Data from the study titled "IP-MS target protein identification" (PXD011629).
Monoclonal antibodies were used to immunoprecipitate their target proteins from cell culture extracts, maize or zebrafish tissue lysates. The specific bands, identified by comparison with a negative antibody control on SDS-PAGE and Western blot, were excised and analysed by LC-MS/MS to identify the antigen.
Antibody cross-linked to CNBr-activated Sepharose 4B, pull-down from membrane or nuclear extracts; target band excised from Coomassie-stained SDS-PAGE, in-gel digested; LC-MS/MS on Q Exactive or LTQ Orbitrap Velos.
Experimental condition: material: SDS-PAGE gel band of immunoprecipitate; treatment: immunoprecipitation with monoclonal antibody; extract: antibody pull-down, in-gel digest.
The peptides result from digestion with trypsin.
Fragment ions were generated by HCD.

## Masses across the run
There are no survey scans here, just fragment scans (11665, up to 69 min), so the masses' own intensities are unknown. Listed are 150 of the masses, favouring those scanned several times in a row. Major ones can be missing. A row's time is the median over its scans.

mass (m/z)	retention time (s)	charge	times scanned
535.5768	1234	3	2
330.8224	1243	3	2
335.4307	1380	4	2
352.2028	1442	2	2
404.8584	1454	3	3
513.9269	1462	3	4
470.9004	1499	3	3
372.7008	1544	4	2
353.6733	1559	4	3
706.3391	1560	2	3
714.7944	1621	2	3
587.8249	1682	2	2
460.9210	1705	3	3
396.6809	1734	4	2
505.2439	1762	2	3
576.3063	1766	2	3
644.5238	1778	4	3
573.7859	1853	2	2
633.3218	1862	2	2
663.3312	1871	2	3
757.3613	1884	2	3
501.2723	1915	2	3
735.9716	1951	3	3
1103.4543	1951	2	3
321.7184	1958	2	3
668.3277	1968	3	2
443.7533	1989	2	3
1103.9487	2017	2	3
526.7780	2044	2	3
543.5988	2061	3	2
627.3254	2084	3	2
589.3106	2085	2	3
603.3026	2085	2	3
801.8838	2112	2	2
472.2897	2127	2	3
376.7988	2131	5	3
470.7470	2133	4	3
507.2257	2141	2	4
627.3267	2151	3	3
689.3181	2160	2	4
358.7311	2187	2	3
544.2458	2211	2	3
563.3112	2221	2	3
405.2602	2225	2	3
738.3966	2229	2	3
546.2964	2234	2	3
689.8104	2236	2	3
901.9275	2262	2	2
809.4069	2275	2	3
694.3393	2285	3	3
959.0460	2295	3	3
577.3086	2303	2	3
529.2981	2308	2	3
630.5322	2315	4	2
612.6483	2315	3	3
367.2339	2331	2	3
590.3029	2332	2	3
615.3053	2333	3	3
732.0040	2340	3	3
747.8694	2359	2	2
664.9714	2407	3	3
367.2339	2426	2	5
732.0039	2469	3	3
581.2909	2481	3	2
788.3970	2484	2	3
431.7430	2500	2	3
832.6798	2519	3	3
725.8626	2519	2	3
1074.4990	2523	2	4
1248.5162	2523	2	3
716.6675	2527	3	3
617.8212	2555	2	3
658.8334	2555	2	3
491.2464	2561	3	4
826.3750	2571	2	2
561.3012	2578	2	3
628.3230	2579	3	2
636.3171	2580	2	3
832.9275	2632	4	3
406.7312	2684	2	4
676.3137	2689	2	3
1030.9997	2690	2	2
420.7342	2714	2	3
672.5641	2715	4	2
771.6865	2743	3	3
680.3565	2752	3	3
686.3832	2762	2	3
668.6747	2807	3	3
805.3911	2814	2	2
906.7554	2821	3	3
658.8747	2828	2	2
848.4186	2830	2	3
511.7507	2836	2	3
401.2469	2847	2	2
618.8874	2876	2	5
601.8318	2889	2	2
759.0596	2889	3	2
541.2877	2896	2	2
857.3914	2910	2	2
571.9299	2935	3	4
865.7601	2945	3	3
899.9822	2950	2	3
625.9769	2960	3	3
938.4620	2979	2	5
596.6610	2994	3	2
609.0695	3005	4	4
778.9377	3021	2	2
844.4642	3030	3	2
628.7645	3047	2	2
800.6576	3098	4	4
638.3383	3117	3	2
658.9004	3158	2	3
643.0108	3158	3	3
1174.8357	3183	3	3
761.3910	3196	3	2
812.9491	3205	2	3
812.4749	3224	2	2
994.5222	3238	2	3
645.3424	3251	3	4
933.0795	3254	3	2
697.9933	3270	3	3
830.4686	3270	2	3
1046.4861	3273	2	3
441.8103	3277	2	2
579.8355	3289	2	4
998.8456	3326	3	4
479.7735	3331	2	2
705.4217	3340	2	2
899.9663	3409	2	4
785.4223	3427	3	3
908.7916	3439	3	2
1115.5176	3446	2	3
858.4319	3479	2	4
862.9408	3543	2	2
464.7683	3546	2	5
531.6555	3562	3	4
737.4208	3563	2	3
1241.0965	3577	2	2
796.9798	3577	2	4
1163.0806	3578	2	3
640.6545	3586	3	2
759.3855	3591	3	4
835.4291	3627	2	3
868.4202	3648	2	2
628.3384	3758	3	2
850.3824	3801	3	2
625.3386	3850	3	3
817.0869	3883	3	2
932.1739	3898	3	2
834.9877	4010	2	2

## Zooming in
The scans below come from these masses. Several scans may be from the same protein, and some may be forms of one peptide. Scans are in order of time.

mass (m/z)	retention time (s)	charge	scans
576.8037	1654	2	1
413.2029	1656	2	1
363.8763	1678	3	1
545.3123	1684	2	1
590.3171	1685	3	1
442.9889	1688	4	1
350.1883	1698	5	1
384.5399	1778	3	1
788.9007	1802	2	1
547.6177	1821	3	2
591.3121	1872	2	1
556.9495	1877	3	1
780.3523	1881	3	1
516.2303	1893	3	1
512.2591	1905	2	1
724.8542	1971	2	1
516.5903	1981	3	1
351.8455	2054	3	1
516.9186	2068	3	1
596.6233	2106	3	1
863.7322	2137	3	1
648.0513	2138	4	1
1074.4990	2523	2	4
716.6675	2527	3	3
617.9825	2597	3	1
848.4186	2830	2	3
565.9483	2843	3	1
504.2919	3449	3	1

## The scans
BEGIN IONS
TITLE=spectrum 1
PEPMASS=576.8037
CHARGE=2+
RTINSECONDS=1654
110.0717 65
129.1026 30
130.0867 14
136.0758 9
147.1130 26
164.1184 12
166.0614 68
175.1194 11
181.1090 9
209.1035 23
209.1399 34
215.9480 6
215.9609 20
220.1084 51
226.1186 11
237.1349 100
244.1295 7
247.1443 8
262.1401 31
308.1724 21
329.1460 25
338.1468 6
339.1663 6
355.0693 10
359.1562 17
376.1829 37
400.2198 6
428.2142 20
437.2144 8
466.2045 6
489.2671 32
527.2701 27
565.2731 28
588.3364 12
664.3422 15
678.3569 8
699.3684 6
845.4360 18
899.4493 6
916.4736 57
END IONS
Assigned peaks: 110.0717 (immonium H), 129.1026 (y1-H2O), 130.0867 (y1-NH3), 147.1130 (y1), 181.1090 (int HA-CO), 209.1035 (int HA), 209.1399 (a2), 237.1349 (b2), 244.1295 (y2-H2O), 262.1401 (y2), 308.1724 (b3), 329.1460 (int AEQ), 338.1468 (int HAE), 359.1562 (y3-NH3), 376.1829 (y3), 428.2142 (int AEQV), 437.2144 (b4), 466.2045 (int HAEQ), 489.2671 (y4), 527.2701 (y9++), 565.2731 (b5), 588.3364 (y5), 664.3422 (b6), 699.3684 (y6-NH3), 845.4360 (y7), 899.4493 (y8-NH3), 916.4736 (y8)
Sequence: VHAEQVLNDK
ID confidence: high

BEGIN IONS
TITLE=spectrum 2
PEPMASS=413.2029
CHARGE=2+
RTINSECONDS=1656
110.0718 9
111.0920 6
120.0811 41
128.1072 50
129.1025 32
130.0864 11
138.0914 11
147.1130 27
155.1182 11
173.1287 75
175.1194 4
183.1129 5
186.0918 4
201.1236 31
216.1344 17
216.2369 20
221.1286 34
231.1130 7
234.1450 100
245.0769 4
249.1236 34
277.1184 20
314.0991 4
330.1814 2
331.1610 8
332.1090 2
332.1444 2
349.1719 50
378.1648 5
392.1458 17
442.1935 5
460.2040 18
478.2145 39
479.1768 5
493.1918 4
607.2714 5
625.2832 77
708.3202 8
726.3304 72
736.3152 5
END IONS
Assigned peaks: 120.0811 (immonium F), 129.1025 (y1-H2O), 130.0864 (y1-NH3), 147.1130 (y1), 173.1287 (a2), 183.1129 (b2-H2O), 201.1236 (b2), 216.1344 (y2-H2O), 221.1286 (int TF-CO), 231.1130 (int TF-H2O), 234.1450 (y2), 245.0769 (int ED), 249.1236 (int TF), 277.1184 (int FE), 314.0991 (int EDS-H2O), 330.1814 (b3-H2O), 331.1610 (y3-H2O), 332.1090 (int EDS), 332.1444 (y3-NH3), 349.1719 (y3), 378.1648 (int TFE), 392.1458 (int FED), 460.2040 (y4-H2O), 478.2145 (y4), 479.1768 (int FEDS), 493.1918 (int TFED), 607.2714 (y5-H2O), 625.2832 (y5), 708.3202 (y6-H2O), 726.3304 (y6)
Sequence: VTFEDSK
ID confidence: high

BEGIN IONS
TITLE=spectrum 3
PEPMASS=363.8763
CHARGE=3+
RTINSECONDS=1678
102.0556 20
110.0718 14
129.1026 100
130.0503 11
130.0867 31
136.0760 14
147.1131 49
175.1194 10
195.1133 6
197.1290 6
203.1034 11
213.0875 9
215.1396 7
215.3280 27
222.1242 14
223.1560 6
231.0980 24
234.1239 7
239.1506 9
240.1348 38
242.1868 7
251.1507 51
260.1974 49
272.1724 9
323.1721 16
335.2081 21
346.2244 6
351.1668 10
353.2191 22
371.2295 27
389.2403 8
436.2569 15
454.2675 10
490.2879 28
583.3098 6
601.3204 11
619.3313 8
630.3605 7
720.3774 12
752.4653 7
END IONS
Assigned peaks: 102.0556 (immonium E), 129.1026 (y1-H2O), 130.0867 (y1-NH3), 147.1131 (y1), 197.1290 (int LT-H2O), 203.1034 (int TE-CO), 213.0875 (int TE-H2O), 215.1396 (int LT), 231.0980 (int TE), 239.1506 (b2-H2O), 240.1348 (b2-NH3), 242.1868 (y2-H2O), 260.1974 (y2), 353.2191 (b3-NH3), 371.2295 (y3-H2O), 389.2403 (y3), 454.2675 (b4-NH3), 490.2879 (y4), 583.3098 (b5-NH3), 601.3204 (y5-H2O), 619.3313 (y5), 720.3774 (y6)
Sequence: QKLTETELK
ID confidence: high

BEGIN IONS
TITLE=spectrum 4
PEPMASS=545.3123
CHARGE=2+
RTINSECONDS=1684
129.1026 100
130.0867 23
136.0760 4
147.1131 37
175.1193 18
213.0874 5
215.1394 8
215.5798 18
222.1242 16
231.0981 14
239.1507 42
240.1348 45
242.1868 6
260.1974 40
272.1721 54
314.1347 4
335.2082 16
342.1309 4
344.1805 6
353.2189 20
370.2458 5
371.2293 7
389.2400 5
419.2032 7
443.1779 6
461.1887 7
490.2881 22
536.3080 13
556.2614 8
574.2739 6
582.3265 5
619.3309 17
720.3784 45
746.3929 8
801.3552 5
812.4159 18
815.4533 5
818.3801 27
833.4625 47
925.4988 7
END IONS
Same neutral mass as scan 3, in a different charge state and at about the same time. Recurring here: that scan's y1, y2, y3, y4, y5 and y6.
Assigned peaks: 129.1026 (y1-H2O), 130.0867 (y1-NH3), 147.1131 (y1), 213.0874 (int TE-H2O), 215.1394 (int LT), 231.0981 (int TE), 239.1507 (b2-H2O), 240.1348 (b2-NH3), 242.1868 (y2-H2O), 260.1974 (y2), 344.1805 (int LTE), 353.2189 (b3-NH3), 370.2458 (b3), 371.2293 (y3-H2O), 389.2400 (y3), 461.1887 (int TETE), 490.2881 (y4), 536.3080 (p-H2O++), 582.3265 (b5-H2O), 619.3309 (y5), 720.3784 (y6), 812.4159 (b7-H2O), 815.4533 (y7-H2O), 833.4625 (y7), 925.4988 (b8-H2O)
Sequence: QKLTETELK
ID confidence: high

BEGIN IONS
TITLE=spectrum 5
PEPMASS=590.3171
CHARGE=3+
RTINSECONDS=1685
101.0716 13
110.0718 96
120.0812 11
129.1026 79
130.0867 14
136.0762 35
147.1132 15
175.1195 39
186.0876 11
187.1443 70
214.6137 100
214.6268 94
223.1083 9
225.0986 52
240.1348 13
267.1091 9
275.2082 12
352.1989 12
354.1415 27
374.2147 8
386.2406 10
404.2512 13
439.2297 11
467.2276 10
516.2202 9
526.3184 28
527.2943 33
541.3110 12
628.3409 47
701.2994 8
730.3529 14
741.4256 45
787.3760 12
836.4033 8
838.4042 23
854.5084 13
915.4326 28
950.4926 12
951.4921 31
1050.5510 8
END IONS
Assigned peaks: 101.0716 (immonium Q), 110.0718 (immonium H), 129.1026 (y1-H2O), 130.0867 (y1-NH3), 136.0762 (immonium Y), 147.1132 (y1), 186.0876 (int QG), 187.1443 (a2), 225.0986 (int HS), 267.1091 (int HE), 275.2082 (y2), 352.1989 (b3), 354.1415 (int SHE), 386.2406 (y3-H2O), 404.2512 (y3), 439.2297 (b4), 467.2276 (int ISHE), 516.2202 (int HSYQ), 541.3110 (y4), 628.3409 (y5), 730.3529 (b6), 741.4256 (y6), 787.3760 (b7), 854.5084 (y7), 915.4326 (b8)
Sequence: TIHSYQGQIISHEKK
ID confidence: high

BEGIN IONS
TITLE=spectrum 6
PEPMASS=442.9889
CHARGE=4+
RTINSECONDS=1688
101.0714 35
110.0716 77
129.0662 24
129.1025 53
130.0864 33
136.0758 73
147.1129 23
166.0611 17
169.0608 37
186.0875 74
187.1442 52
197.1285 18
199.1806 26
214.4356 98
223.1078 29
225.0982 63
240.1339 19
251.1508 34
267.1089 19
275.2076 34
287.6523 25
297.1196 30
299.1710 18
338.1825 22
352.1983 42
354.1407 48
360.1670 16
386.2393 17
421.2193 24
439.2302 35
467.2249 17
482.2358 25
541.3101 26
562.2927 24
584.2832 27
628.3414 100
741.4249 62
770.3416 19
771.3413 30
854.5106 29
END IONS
The same neutral mass as scan 5, at another charge and at about the same time. The peaks in common include that scan's b3, b4, y1, y2, y4, y5, y6 and y7.
Assigned peaks: 101.0714 (immonium Q), 110.0716 (immonium H), 129.1025 (y1-H2O), 130.0864 (y1-NH3), 136.0758 (immonium Y), 147.1129 (y1), 186.0875 (int QG), 187.1442 (a2), 197.1285 (b2-H2O), 225.0982 (int HS), 251.1508 (int IH), 267.1089 (int HE), 275.2076 (y2), 299.1710 (int GQI), 338.1825 (int IHS), 352.1983 (b3), 354.1407 (int SHE), 386.2393 (y3-H2O), 421.2193 (b4-H2O), 439.2302 (b4), 467.2249 (int ISHE), 482.2358 (int SHEK), 541.3101 (y4), 584.2832 (b5-H2O), 628.3414 (y5), 741.4249 (y6), 770.3416 (b7-NH3), 854.5106 (y7)
Sequence: TIHSYQGQIISHEKK
ID confidence: high

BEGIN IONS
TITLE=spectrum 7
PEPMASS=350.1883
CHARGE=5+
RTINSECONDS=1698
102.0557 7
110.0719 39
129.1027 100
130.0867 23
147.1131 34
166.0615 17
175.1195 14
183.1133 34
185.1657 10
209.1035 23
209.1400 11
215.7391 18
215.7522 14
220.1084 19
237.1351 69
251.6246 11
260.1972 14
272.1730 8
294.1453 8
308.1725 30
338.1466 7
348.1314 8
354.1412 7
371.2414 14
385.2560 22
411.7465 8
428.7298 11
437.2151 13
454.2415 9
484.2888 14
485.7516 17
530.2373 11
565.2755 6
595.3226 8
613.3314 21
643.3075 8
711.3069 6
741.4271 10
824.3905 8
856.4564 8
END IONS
Relative to scan 1, this peptide measures about 594.31 Da heavier. Recurring here: scan 1's b2, b3, b4, b5 and y1. Shifted by that mass: scan 1's y2 to 856.4564 (y7 here).
Assigned peaks: 102.0557 (immonium E), 110.0719 (immonium H), 129.1027 (y1-H2O), 130.0867 (y1-NH3), 147.1131 (y1), 209.1035 (int HA), 209.1400 (a2), 237.1351 (b2), 260.1972 (y2), 308.1725 (b3), 338.1466 (int HAE), 354.1412 (int ESH), 428.7298 (y7++), 437.2151 (b4), 484.2888 (y4), 485.7516 (y8++), 565.2755 (b5), 595.3226 (y5-H2O), 613.3314 (y5), 741.4271 (y6), 856.4564 (y7)
Sequence: VHAEQVLNDKESHIK
ID confidence: high

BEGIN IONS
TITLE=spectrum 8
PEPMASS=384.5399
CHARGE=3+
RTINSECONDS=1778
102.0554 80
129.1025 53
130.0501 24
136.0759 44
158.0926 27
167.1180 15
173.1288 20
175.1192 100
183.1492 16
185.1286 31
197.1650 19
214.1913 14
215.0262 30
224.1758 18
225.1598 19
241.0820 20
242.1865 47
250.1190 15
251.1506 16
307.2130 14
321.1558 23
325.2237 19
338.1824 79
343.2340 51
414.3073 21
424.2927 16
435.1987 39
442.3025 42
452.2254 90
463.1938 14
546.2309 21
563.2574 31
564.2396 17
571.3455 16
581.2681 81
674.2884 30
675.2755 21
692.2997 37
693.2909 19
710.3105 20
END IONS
Assigned peaks: 102.0554 (immonium E), 136.0759 (immonium Y), 158.0926 (y1-NH3), 175.1192 (y1), 214.1913 (a2), 224.1758 (b2-H2O), 225.1598 (b2-NH3), 242.1865 (b2), 321.1558 (y2-NH3), 325.2237 (b3-H2O), 338.1824 (y2), 343.2340 (b3), 414.3073 (a4), 424.2927 (b4-H2O), 435.1987 (y3-NH3), 442.3025 (b4), 452.2254 (y3), 563.2574 (y4-H2O), 564.2396 (y4-NH3), 571.3455 (b5), 581.2681 (y4), 692.2997 (y5-H2O), 693.2909 (y5-NH3), 710.3105 (y5)
Sequence: KLTVEENYR
ID confidence: high

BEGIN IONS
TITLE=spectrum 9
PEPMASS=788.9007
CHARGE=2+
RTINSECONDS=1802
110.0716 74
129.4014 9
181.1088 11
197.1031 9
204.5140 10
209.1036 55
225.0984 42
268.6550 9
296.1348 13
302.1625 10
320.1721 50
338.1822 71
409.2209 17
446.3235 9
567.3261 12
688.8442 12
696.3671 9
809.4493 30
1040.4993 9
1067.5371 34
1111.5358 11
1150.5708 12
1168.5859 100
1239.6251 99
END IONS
Assigned peaks: 110.0716 (immonium H), 181.1088 (int HA-CO), 197.1031 (int SH-CO), 209.1036 (int HA), 225.0984 (int SH), 296.1348 (int SHA), 320.1721 (b3-H2O), 338.1822 (b3), 409.2209 (b4), 567.3261 (y4), 688.8442 (y11++), 696.3671 (y5), 809.4493 (y6), 1067.5371 (y8), 1111.5358 (b10), 1150.5708 (y9-H2O), 1168.5859 (y9), 1239.6251 (y10)
Sequence: ISHATEELETYRK
ID confidence: high

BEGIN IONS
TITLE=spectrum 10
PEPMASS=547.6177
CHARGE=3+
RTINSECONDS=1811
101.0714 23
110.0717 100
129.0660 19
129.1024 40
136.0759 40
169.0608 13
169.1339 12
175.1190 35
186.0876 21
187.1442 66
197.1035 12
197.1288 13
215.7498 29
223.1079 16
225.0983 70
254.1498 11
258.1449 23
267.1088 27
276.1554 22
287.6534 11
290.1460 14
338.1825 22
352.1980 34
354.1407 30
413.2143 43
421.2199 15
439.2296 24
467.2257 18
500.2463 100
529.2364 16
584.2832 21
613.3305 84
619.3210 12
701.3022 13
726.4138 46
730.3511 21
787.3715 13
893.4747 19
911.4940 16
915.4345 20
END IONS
Against scan 6, the neutral mass is about 128.10 Da lighter. The peaks in common include scan 6's b3 and b4. Moved by the same mass: that scan's y4 to 413.2143 (y3 here), y5 to 500.2463 (y4 here), y6 to 613.3305 (y5 here), y7 to 726.4138 (y6 here).
Assigned peaks: 101.0714 (immonium Q), 110.0717 (immonium H), 129.1024 (y1-H2O), 136.0759 (immonium Y), 186.0876 (int QG), 187.1442 (a2), 197.1035 (int HS-CO), 197.1288 (b2-H2O), 225.0983 (int HS), 258.1449 (y2-H2O), 267.1088 (int HE), 276.1554 (y2), 338.1825 (int IHS), 352.1980 (b3), 354.1407 (int SHE), 413.2143 (y3), 421.2199 (b4-H2O), 439.2296 (b4), 467.2257 (int ISHE), 500.2463 (y4), 584.2832 (b5-H2O), 613.3305 (y5), 726.4138 (y6), 730.3511 (b6), 787.3715 (b7), 911.4940 (y8), 915.4345 (b8)
Sequence: TIHSYQGQIISHEK
ID confidence: high

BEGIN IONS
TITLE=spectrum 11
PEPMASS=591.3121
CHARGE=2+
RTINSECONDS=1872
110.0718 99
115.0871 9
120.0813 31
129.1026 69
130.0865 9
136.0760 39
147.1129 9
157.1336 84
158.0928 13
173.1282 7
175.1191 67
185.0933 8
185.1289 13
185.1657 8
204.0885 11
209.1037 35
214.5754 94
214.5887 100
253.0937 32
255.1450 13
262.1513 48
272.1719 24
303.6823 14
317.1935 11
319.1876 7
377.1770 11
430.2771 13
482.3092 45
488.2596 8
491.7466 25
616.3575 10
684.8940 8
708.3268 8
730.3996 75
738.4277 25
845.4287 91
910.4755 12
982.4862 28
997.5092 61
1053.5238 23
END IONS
Assigned peaks: 110.0718 (immonium H), 158.0928 (y1-NH3), 175.1191 (y1), 317.1935 (y3), 319.1876 (b3-H2O), 430.2771 (y4), 491.7466 (y8++), 616.3575 (y5), 730.3996 (y6), 845.4287 (y7), 982.4862 (y8), 1053.5238 (y9)
Sequence: KAHDNWLAAR
ID confidence: high

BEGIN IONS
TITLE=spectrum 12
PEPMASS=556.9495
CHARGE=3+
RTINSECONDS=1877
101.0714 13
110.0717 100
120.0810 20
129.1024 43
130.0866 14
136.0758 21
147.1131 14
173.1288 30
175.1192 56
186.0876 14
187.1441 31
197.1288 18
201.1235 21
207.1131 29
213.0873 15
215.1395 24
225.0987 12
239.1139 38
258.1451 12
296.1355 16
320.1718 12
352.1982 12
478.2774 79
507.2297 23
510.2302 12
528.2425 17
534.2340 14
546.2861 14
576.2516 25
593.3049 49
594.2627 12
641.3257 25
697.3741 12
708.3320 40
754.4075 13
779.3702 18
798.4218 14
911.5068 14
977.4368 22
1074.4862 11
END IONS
Compared with scan 10, this peptide measures about 28.00 Da heavier. Shared peaks include scan 10's b3. Moved by the same mass: scan 10's y4 to 528.2425, y5 to 641.3257, y6 to 754.4075.
Assigned peaks: 101.0714 (immonium Q), 110.0717 (immonium H), 129.1024 (y1-H2O), 130.0866 (y1-NH3), 136.0758 (immonium Y), 147.1131 (y1), 187.1441 (a2), 197.1288 (b2-H2O), 207.1131 (y3++), 215.1395 (b2), 258.1451 (y2-H2O), 352.1982 (b3), 510.2302 (y4-H2O), 528.2425 (y4), 641.3257 (y5), 754.4075 (y6)
Sequence: TIHSYQGQIIS(fo)HEK
ID confidence: fairly high

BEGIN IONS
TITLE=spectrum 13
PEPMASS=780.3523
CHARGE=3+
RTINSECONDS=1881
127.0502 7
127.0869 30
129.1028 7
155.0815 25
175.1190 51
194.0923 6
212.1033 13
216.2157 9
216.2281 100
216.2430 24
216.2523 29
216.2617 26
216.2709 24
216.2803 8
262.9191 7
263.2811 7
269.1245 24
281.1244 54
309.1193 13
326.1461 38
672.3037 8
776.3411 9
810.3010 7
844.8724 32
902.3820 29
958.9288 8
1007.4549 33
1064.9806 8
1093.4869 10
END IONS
Assigned peaks: 127.0869 (a2), 155.0815 (b2), 175.1190 (y1), 194.0923 (b3-H2O), 212.1033 (b3), 269.1245 (int PGN), 309.1193 (b4-NH3), 326.1461 (b4), 776.3411 (y13++), 810.3010 (y7), 844.8724 (y14++), 902.3820 (y15++), 958.9288 (y16++), 1007.4549 (y17++)
Sequence: GPGNPLDHQITNERGESSC(cam)DR
ID confidence: fairly high

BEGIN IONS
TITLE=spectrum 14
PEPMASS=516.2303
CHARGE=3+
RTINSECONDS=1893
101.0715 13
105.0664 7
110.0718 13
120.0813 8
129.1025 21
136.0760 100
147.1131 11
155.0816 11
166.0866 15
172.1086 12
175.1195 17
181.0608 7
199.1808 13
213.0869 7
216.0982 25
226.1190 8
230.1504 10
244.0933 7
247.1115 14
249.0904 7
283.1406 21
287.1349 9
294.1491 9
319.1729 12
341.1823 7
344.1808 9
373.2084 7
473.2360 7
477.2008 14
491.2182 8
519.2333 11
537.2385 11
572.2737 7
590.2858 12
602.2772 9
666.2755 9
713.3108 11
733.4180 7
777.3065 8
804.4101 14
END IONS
Assigned peaks: 101.0715 (immonium Q), 129.1025 (y1-H2O), 136.0760 (immonium Y), 147.1131 (y1), 230.1504 (y2-CH4SO), 247.1115 (b2), 294.1491 (y2), 344.1808 (int TEL), 473.2360 (y4-CH4SO), 477.2008 (b4), 491.2182 (int M(ox)TEL), 537.2385 (y4), 572.2737 (b5-H2O), 590.2858 (b5), 602.2772 (y5-CH4SO), 666.2755 (y5), 777.3065 (y6-NH3)
Sequence: VM(ox)TELYQENEM(ox)K
ID confidence: high

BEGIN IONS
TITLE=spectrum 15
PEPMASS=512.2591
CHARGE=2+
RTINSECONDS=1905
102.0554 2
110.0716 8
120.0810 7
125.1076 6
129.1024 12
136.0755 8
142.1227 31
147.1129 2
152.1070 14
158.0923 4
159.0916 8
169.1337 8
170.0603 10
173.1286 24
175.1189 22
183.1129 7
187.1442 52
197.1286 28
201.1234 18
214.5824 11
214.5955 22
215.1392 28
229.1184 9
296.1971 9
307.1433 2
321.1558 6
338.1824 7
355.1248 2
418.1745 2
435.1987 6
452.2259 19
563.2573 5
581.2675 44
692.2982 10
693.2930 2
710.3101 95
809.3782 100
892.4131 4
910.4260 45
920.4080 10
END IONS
Against scan 8, this peptide measures about 128.09 Da lighter. The peaks in common include that scan's y1, y2, y3, y4 and y5. Moved by the same mass: that scan's b3 to 215.1392 (b2 here).
Assigned peaks: 102.0554 (immonium E), 136.0755 (immonium Y), 158.0923 (y1-NH3), 173.1286 (int TV-CO), 175.1189 (y1), 183.1129 (int TV-H2O), 187.1442 (a2), 197.1286 (b2-H2O), 201.1234 (int TV), 215.1392 (b2), 229.1184 (int VE), 296.1971 (b3-H2O), 321.1558 (y2-NH3), 338.1824 (y2), 435.1987 (y3-NH3), 452.2259 (y3), 563.2573 (y4-H2O), 581.2675 (y4), 692.2982 (y5-H2O), 710.3101 (y5), 809.3782 (y6), 892.4131 (y7-H2O), 910.4260 (y7)
Sequence: LTVEENYR
ID confidence: high

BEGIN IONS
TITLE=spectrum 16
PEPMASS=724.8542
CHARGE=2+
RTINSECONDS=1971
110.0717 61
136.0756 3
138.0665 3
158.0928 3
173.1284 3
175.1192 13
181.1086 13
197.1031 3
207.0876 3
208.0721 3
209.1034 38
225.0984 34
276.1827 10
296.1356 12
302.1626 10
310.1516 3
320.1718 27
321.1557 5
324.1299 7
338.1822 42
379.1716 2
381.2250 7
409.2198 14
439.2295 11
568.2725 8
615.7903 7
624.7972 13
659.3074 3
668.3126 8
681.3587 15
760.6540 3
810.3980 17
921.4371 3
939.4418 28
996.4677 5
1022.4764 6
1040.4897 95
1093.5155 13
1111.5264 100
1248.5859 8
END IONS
Against scan 9, the neutral mass is about 128.09 Da lighter. Shared peaks include scan 9's b3, b4 and b10. Shifted by that mass: scan 9's y4 to 439.2295 (y3 here), y5 to 568.2725 (y4 here), y6 to 681.3587 (y5 here), y8 to 939.4418 (y7 here), y9 to 1040.4897 (y8 here).
Assigned peaks: 110.0717 (immonium H), 136.0756 (immonium Y), 158.0928 (y1-NH3), 173.1284 (a2), 175.1192 (y1), 181.1086 (int HA-CO), 197.1031 (int SH-CO), 207.0876 (int SH-H2O), 209.1034 (int HA), 225.0984 (int SH), 296.1356 (int SHA), 310.1516 (int HAT), 320.1718 (b3-H2O), 321.1557 (y2-NH3), 338.1822 (b3), 381.2250 (a4), 409.2198 (b4), 439.2295 (y3), 568.2725 (y4), 615.7903 (y10-H2O++), 624.7972 (y10++), 659.3074 (y11-H2O++), 668.3126 (y11++), 681.3587 (y5), 810.3980 (y6), 921.4371 (y7-H2O), 939.4418 (y7), 1022.4764 (y8-H2O), 1040.4897 (y8), 1093.5155 (b10-H2O), 1111.5264 (b10), 1248.5859 (y10)
Sequence: ISHATEELETYR
ID confidence: high

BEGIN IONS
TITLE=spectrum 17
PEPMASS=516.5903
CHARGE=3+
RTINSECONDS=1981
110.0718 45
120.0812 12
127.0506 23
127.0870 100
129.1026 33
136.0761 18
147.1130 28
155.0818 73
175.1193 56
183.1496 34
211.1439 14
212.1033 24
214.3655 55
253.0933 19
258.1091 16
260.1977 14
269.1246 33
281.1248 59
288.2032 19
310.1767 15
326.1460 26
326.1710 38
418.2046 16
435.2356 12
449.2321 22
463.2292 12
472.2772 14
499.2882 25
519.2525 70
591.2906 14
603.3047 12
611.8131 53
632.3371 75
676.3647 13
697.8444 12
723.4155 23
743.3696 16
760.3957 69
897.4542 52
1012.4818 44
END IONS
Compared with scan 13, the neutral mass is about 791.29 Da lighter. Recurring here: that scan's b2, b3, b4 and y1. Moved by the same mass, divided by the ion's charge: scan 13's y14++ to 449.2321 (y7++ here), y17++ to 611.8131 (y10++ here).
Assigned peaks: 110.0718 (immonium H), 127.0870 (a2), 155.0818 (b2), 175.1193 (y1), 183.1496 (int PL-CO), 211.1439 (int PL), 212.1033 (b3), 253.0933 (int DH), 269.1246 (int PGN), 326.1460 (b4), 326.1710 (int PLD), 418.2046 (y3), 449.2321 (y7++), 463.2292 (int PLDH), 519.2525 (y4), 591.2906 (int PLDHQ), 603.3047 (y10-NH3++), 611.8131 (y10++), 632.3371 (y5), 743.3696 (y6-NH3), 760.3957 (y6), 897.4542 (y7), 1012.4818 (y8)
Sequence: GPGNPLDHQITNER
ID confidence: high

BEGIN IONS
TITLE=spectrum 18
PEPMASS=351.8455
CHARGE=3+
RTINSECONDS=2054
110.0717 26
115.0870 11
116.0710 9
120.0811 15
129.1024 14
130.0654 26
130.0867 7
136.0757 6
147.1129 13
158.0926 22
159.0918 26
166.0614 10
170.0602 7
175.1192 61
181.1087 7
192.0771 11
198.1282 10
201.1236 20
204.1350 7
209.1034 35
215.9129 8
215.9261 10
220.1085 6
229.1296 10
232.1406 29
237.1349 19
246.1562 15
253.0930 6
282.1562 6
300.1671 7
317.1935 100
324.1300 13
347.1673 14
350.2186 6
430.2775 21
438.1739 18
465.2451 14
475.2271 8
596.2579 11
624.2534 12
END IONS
Relative to scan 11, this peptide measures about 128.09 Da lighter. Recurring here: that scan's y1, y3 and y4.
Assigned peaks: 110.0717 (immonium H), 158.0926 (y1-NH3), 159.0918 (immonium W), 175.1192 (y1), 181.1087 (a2), 209.1034 (b2), 229.1296 (y2-NH3), 246.1562 (y2), 253.0930 (int HD), 300.1671 (y3-NH3), 317.1935 (y3), 324.1300 (b3), 430.2775 (y4), 438.1739 (b4), 596.2579 (a5), 624.2534 (b5)
Sequence: AHDNWLAAR
ID confidence: high
Likely co-fragmented peptide: VHIDIGADGR, 3+, precursor 351.52. Ions: 232.1406 (y2), 237.1349 (b2), 347.1673 (y3), 350.2186 (b3), 465.2451 (b4), 475.2271 (y5)

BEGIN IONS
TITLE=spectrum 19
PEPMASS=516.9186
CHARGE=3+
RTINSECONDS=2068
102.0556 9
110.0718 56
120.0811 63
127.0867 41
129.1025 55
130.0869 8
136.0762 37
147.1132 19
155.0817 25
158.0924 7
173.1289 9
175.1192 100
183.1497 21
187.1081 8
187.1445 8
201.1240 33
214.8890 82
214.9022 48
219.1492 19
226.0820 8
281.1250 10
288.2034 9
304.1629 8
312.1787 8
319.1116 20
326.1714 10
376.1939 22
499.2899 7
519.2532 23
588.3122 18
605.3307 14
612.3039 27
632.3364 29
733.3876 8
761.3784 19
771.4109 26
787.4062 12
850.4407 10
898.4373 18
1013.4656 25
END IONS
Against scan 17, the neutral mass is about 0.98 Da heavier. The peaks in common include that scan's b2, y1, y4 and y5. Shifted by that mass, divided by the ion's charge: scan 17's y6 to 761.3784, y7 to 898.4373, y8 to 1013.4656, y10++ to 612.3039.
Assigned peaks: 102.0556 (immonium E), 110.0718 (immonium H), 127.0867 (a2), 155.0817 (b2), 158.0924 (y1-NH3), 175.1192 (y1), 304.1629 (y2), 326.1714 (int PLD), 519.2532 (y4), 612.3039 (y10++), 632.3364 (y5), 761.3784 (y6), 898.4373 (y7), 1013.4656 (y8)
Sequence: GPGNPLDHQ(deam)ITNER
ID confidence: high

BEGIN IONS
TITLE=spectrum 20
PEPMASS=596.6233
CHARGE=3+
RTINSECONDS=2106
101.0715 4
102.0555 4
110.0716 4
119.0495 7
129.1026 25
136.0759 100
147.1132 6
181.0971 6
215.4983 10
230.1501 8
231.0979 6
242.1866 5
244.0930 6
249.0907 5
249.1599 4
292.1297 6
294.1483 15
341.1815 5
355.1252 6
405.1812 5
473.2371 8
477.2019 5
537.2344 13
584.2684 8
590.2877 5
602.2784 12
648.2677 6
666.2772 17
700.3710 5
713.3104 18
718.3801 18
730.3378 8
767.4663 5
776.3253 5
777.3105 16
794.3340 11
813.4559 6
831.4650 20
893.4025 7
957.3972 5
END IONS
Relative to scan 14, the neutral mass is about 241.18 Da heavier. Recurring here: scan 14's y1, y2, y4 and y5. Shifted by that mass: that scan's b4 to 718.3801 (b6 here), b5 to 831.4650 (b7 here).
Assigned peaks: 101.0715 (immonium Q), 102.0555 (immonium E), 129.1026 (y1-H2O), 136.0759 (immonium Y), 147.1132 (y1), 230.1501 (y2-CH4SO), 231.0979 (int TE), 242.1866 (b2), 244.0930 (int EN), 249.0907 (int M(ox)T), 292.1297 (int YQ), 294.1483 (y2), 405.1812 (y3-H2O), 473.2371 (y4-CH4SO), 477.2019 (int VM(ox)TE), 537.2344 (y4), 602.2784 (y5-CH4SO), 648.2677 (y5-H2O), 666.2772 (y5), 700.3710 (b6-H2O), 718.3801 (b6), 730.3378 (y6-CH4SO), 767.4663 (b7-CH4SO), 776.3253 (y6-H2O), 777.3105 (y6-NH3), 794.3340 (y6), 813.4559 (b7-H2O), 831.4650 (b7), 893.4025 (y7-CH4SO), 957.3972 (y7)
Sequence: LKVM(ox)TELYQENEM(ox)K
ID confidence: high

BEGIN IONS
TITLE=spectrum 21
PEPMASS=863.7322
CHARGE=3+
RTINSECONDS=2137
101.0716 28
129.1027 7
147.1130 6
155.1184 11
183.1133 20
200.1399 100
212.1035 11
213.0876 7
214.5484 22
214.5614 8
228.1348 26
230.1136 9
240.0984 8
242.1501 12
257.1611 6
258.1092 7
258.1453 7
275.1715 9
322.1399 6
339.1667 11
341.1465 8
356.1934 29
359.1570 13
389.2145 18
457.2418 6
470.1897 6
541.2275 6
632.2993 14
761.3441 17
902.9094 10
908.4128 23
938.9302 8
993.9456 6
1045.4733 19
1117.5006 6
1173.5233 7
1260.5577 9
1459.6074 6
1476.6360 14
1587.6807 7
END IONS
Assigned peaks: 101.0716 (immonium Q), 129.1027 (y1-H2O), 147.1130 (y1), 200.1399 (a2), 212.1035 (int QT-H2O), 228.1348 (b2), 230.1136 (int QT), 240.0984 (int EQ-H2O), 242.1501 (int LQ), 257.1611 (y2-H2O), 258.1092 (int EQ), 258.1453 (y2-NH3), 275.1715 (y2), 339.1667 (b3-NH3), 341.1465 (int QTE-H2O), 356.1934 (b3), 359.1570 (int QTE), 389.2145 (y3), 457.2418 (b4), 632.2993 (y5), 761.3441 (y6), 902.9094 (y15++), 908.4128 (y7), 993.9456 (y17-NH3++), 1045.4733 (y8), 1117.5006 (y19++), 1260.5577 (y10), 1459.6074 (y12-NH3), 1476.6360 (y12), 1587.6807 (y13-NH3)
Sequence: NLQTEQASLQSENTHFENENQK
ID confidence: high

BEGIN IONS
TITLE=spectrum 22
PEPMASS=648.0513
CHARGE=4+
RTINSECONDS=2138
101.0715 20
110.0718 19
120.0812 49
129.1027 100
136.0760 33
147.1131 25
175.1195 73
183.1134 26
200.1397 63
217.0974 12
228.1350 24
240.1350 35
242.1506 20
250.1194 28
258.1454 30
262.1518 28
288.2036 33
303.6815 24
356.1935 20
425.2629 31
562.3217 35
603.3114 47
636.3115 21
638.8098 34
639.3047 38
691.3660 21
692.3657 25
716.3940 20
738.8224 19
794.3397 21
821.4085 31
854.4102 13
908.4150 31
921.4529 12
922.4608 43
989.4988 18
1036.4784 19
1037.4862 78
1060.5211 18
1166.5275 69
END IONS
Same neutral mass as scan 21, in a different charge state and at about the same time. The peaks in common include that scan's b2, b3, y1 and y7.
Assigned peaks: 101.0715 (immonium Q), 110.0718 (immonium H), 120.0812 (immonium F), 129.1027 (y1-H2O), 147.1131 (y1), 200.1397 (a2), 228.1350 (b2), 258.1454 (y2-NH3), 356.1935 (b3), 738.8224 (y12++), 794.3397 (y13-NH3++), 854.4102 (b8-H2O), 908.4150 (y7), 1036.4784 (b18++)
Sequence: NLQTEQASLQSENTHFENENQK
ID confidence: fairly high

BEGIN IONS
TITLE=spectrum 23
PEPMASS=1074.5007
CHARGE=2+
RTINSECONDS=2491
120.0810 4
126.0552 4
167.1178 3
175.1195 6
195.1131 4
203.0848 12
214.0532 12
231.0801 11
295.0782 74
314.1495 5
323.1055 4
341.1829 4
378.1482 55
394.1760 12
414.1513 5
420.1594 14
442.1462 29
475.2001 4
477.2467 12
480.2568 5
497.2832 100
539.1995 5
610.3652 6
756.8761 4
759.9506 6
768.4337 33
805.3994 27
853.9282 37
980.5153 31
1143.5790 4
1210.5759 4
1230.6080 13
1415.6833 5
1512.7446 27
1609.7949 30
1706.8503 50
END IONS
Assigned peaks: 120.0810 (immonium F), 167.1178 (int PP-CO), 175.1195 (y1), 195.1131 (int PP), 231.0801 (b2-CH4SO), 295.0782 (b2), 378.1482 (b3-CH4SO), 414.1513 (a3), 442.1462 (b3), 475.2001 (b4-CH4SO), 477.2467 (int PPPGQ), 480.2568 (y4-NH3), 497.2832 (y4), 539.1995 (b4), 610.3652 (y5), 756.8761 (y14++), 768.4337 (y7), 805.3994 (y15++), 853.9282 (y16++), 980.5153 (y9), 1143.5790 (y10), 1230.6080 (y11), 1415.6833 (y13), 1512.7446 (y14), 1609.7949 (y15), 1706.8503 (y16)
Sequence: M(ox)M(ox)FPPPGQSYPDSALPPQR
ID confidence: high

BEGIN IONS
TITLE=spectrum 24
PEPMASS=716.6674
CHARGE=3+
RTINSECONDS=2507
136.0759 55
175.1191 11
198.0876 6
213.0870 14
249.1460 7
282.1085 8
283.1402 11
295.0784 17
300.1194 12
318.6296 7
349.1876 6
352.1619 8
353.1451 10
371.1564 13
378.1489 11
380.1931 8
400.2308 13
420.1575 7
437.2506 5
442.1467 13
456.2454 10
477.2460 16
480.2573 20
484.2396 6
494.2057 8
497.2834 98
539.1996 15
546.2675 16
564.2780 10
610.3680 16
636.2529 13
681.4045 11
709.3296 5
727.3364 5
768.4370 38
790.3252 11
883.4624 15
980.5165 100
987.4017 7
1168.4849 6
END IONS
Same neutral mass as scan 23, in a different charge state and at about the same time. Recurring here: that scan's b2, b3, b4, y1, y4, y5, y7 and y9.
Assigned peaks: 136.0759 (immonium Y), 175.1191 (y1), 213.0870 (int PD), 249.1460 (y4++), 282.1085 (int PDS-H2O), 283.1402 (int PGQ), 295.0784 (b2), 300.1194 (int PDS), 349.1876 (int PPPG), 371.1564 (int PDSA), 378.1489 (b3-CH4SO), 380.1931 (int PPGQ), 400.2308 (y3), 442.1467 (b3), 477.2460 (int PPPGQ), 480.2573 (y4-NH3), 484.2396 (int PDSAL), 497.2834 (y4), 539.1996 (b4), 564.2780 (int PPPGQS), 610.3680 (y5), 636.2529 (b5), 681.4045 (y6), 768.4370 (y7), 790.3252 (b7), 883.4624 (y8), 980.5165 (y9), 987.4017 (b9-H2O), 1168.4849 (b10)
Sequence: M(ox)M(ox)FPPPGQSYPDSALPPQR
ID confidence: high

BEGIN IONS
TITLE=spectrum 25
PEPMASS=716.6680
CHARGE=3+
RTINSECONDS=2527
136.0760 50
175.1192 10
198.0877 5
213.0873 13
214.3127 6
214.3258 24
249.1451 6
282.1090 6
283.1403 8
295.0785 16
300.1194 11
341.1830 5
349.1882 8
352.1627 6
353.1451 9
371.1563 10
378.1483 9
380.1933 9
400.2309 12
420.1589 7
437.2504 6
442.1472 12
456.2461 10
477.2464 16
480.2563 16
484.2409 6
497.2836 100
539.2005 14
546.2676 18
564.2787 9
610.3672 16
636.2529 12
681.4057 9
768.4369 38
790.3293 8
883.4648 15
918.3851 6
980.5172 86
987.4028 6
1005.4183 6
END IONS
The same precursor as scan 24 and at about the same time. The peaks in common include scan 24's y3, y4, y4++, y5, y6, y7, y8 and y9.
Assigned peaks: 136.0760 (immonium Y), 175.1192 (y1), 213.0873 (int PD), 249.1451 (y4++), 282.1090 (int PDS-H2O), 283.1403 (int PGQ), 295.0785 (b2), 300.1194 (int PDS), 349.1882 (int PPPG), 371.1563 (int PDSA), 378.1483 (b3-CH4SO), 380.1933 (int PPGQ), 400.2309 (y3), 442.1472 (b3), 477.2464 (int PPPGQ), 480.2563 (y4-NH3), 484.2409 (int PDSAL), 497.2836 (y4), 539.2005 (b4), 564.2787 (int PPPGQS), 610.3672 (y5), 636.2529 (b5), 681.4057 (y6), 768.4369 (y7), 790.3293 (b7), 883.4648 (y8), 918.3851 (b8), 980.5172 (y9), 987.4028 (b9-H2O), 1005.4183 (b9)
Sequence: M(ox)M(ox)FPPPGQSYPDSALPPQR
ID confidence: high

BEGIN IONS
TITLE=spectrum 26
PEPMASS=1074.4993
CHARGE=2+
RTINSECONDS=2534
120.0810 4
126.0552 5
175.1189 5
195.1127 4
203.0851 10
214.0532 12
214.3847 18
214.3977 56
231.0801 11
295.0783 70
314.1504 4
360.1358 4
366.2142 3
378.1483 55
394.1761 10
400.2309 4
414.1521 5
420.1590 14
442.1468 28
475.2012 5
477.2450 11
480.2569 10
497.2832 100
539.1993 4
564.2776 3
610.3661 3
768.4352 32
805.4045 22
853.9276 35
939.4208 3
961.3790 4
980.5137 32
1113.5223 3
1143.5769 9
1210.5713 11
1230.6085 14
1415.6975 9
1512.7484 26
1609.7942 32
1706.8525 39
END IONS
The same neutral mass as scan 25, in a different charge state and at about the same time. The peaks in common include scan 25's b3, b4, y1, y3, y4, y5, y7 and y9.
Assigned peaks: 120.0810 (immonium F), 175.1189 (y1), 195.1127 (int PP), 231.0801 (b2-CH4SO), 295.0783 (b2), 378.1483 (b3-CH4SO), 400.2309 (y3), 414.1521 (a3), 442.1468 (b3), 475.2012 (b4-CH4SO), 477.2450 (int PPPGQ), 480.2569 (y4-NH3), 497.2832 (y4), 539.1993 (b4), 564.2776 (int PPPGQS), 610.3661 (y5), 768.4352 (y7), 805.4045 (y15++), 853.9276 (y16++), 980.5137 (y9), 1143.5769 (y10), 1230.6085 (y11), 1415.6975 (y13), 1512.7484 (y14), 1609.7942 (y15), 1706.8525 (y16)
Sequence: M(ox)M(ox)FPPPGQSYPDSALPPQR
ID confidence: high

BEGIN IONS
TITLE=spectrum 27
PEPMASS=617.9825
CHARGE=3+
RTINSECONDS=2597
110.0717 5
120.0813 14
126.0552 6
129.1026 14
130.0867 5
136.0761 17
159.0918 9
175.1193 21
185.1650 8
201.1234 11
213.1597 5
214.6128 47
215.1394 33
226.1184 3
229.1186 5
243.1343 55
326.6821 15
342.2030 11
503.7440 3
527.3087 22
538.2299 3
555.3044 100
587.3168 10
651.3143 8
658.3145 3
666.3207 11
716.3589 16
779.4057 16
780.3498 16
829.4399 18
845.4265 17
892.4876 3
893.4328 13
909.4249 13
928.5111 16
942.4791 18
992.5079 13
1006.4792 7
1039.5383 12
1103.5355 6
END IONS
Assigned peaks: 120.0813 (immonium F), 175.1193 (y1), 226.1184 (int PGA), 326.6821 (b6++), 503.7440 (y10++), 527.3087 (a5), 555.3044 (b5), 829.4399 (b8-NH3), 845.4265 (y9-CH4SO), 909.4249 (y9), 942.4791 (y10-CH4SO), 1006.4792 (y10), 1039.5383 (y11-CH4SO), 1103.5355 (y11)
Sequence: RGPPFPPPPPGAM(ox)FGASR
ID confidence: fairly high
Likely co-fragmented peptide: IEVIEIM(ox)TDR, 2+, precursor 617.82. Ions: 243.1343 (b2), 342.2030 (b3), 538.2299 (y4), 651.3143 (y5), 992.5079 (y8)

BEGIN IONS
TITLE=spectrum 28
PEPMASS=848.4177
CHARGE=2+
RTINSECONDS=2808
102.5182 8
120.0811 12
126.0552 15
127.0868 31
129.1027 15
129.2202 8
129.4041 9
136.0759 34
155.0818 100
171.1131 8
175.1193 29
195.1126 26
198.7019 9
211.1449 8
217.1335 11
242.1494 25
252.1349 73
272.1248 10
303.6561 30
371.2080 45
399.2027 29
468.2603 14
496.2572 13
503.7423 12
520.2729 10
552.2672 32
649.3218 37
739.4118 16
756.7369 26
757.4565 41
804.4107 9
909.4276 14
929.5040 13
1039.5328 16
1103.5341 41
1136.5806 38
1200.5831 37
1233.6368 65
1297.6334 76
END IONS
Compared with scan 27, the neutral mass is about 156.10 Da lighter. Shared peaks include scan 27's y1, y9, y10++ and y11. Shifted by that mass: scan 27's b5 to 399.2027 (b4 here).
Assigned peaks: 120.0811 (immonium F), 127.0868 (a2), 155.0818 (b2), 175.1193 (y1), 195.1126 (int PP), 252.1349 (b3), 371.2080 (a4), 399.2027 (b4), 468.2603 (a5), 496.2572 (b5), 503.7423 (y10++), 520.2729 (y11-CH4SO++), 552.2672 (y11++), 649.3218 (y13++), 909.4276 (y9), 1039.5328 (y11-CH4SO), 1103.5341 (y11), 1136.5806 (y12-CH4SO), 1200.5831 (y12), 1233.6368 (y13-CH4SO), 1297.6334 (y13)
Sequence: GPPFPPPPPGAM(ox)FGASR
ID confidence: high

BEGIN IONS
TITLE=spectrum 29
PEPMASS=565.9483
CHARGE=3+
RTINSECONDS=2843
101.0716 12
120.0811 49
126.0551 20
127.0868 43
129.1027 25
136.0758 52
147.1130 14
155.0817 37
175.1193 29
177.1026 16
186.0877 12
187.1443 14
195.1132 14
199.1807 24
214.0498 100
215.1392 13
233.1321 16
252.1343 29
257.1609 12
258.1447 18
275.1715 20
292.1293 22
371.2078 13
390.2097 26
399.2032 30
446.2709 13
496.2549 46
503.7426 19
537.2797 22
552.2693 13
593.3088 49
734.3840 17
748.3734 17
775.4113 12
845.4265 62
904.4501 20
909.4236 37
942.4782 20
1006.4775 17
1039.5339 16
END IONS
The same neutral mass as scan 28, at another charge. The peaks in common include scan 28's b2, b3, b4, b5, y1, y9, y10++ and y11++.
Assigned peaks: 120.0811 (immonium F), 127.0868 (a2), 155.0817 (b2), 175.1193 (y1), 195.1132 (int PP), 252.1343 (b3), 371.2078 (a4), 390.2097 (y4), 399.2032 (b4), 496.2549 (b5), 503.7426 (y10++), 537.2797 (y5), 552.2693 (y11++), 593.3088 (b6), 748.3734 (y8-CH4SO), 845.4265 (y9-CH4SO), 909.4236 (y9), 942.4782 (y10-CH4SO), 1006.4775 (y10), 1039.5339 (y11-CH4SO)
Sequence: GPPFPPPPPGAM(ox)FGASR
ID confidence: high

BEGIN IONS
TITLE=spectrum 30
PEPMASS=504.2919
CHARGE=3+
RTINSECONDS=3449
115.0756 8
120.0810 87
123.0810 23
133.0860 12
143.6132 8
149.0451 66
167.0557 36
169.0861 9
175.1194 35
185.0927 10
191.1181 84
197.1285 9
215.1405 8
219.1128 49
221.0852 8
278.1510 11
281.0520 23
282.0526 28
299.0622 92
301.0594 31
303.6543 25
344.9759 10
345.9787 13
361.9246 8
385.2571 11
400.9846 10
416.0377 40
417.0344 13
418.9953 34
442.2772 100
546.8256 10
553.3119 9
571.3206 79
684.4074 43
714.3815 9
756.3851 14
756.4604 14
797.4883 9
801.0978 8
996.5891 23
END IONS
Assigned peaks: 120.0810 (immonium F), 175.1194 (y1), 185.0927 (int SP), 191.1181 (a2), 197.1285 (int TL-H2O), 215.1405 (int TL), 219.1128 (b2), 385.2571 (y3), 442.2772 (y4), 546.8256 (y10++), 553.3119 (y5-H2O), 571.3206 (y5), 684.4074 (y6), 714.3815 (b7), 797.4883 (y7)
Sequence: AFLSPPTLLEGPLR
ID confidence: high

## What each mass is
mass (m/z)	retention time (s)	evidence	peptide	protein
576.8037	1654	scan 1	VHAEQVLNDK	MIA2 (or a close relative)
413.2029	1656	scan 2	VTFEDSK	MIA2
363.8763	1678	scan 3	QKLTETELK	MIA2 (or a close relative)
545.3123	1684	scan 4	QKLTETELK	MIA2 (or a close relative)
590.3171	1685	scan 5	TIHSYQGQIISHEKK	MIA2
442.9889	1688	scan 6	TIHSYQGQIISHEKK	MIA2
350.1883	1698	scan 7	VHAEQVLNDKESHIK	MIA2
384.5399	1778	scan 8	KLTVEENYR	MIA2 (or a close relative)
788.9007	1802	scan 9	ISHATEELETYRK	MIA2 (or a close relative)
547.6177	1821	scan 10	TIHSYQGQIISHEK	MIA2
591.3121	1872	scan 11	KAHDNWLAAR	MIA2
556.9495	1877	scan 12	TIHSYQGQIIS(fo)HEK	MIA2
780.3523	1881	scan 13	GPGNPLDHQITNERGESSC(cam)DR	MIA2
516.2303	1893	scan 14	VM(ox)TELYQENEM(ox)K	MIA2 (or a close relative)
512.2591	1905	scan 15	LTVEENYR	MIA2 (or a close relative)
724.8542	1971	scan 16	ISHATEELETYR	MIA2 (or a close relative)
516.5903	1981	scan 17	GPGNPLDHQITNER	MIA2 (or a close relative)
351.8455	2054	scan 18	AHDNWLAAR	MIA2
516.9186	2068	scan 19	GPGNPLDHQ(deam)ITNER	MIA2 (or a close relative)
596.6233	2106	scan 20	LKVM(ox)TELYQENEM(ox)K	MIA2 (or a close relative)
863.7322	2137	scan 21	NLQTEQASLQSENTHFENENQK	MIA2
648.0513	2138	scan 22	NLQTEQASLQSENTHFENENQK	MIA2
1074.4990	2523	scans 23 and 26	M(ox)M(ox)FPPPGQSYPDSALPPQR	MIA2 (or a close relative)
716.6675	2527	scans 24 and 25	M(ox)M(ox)FPPPGQSYPDSALPPQR	MIA2 (or a close relative)
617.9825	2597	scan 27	RGPPFPPPPPGAM(ox)FGASR	MIA2
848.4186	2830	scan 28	GPPFPPPPPGAM(ox)FGASR	MIA2
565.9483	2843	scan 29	GPPFPPPPPGAM(ox)FGASR	MIA2
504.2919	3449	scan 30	AFLSPPTLLEGPLR	MIA2

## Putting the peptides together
- Scans 1, 2, 3, 4, 5, 6, 7, 8, 9, 10, 11, 12, 13, 14, 15, 16, 17, 18, 19, 20, 21, 22, 23, 24, 25, 26, 27, 28, 29 and 30: 21 peptides of Melanoma inhibitory activity protein 2 (MIA2, Q96PC5, Homo sapiens). These scans cover residues 852-873, 964-985, 990-1003, 1007-1015, 1029-1041, 1053-1076, 1094-1102, 1141-1154, 1169-1189, 1213-1231 and 1323-1340 of its 1412 residues. 10 of the peptides could also come from a close relative.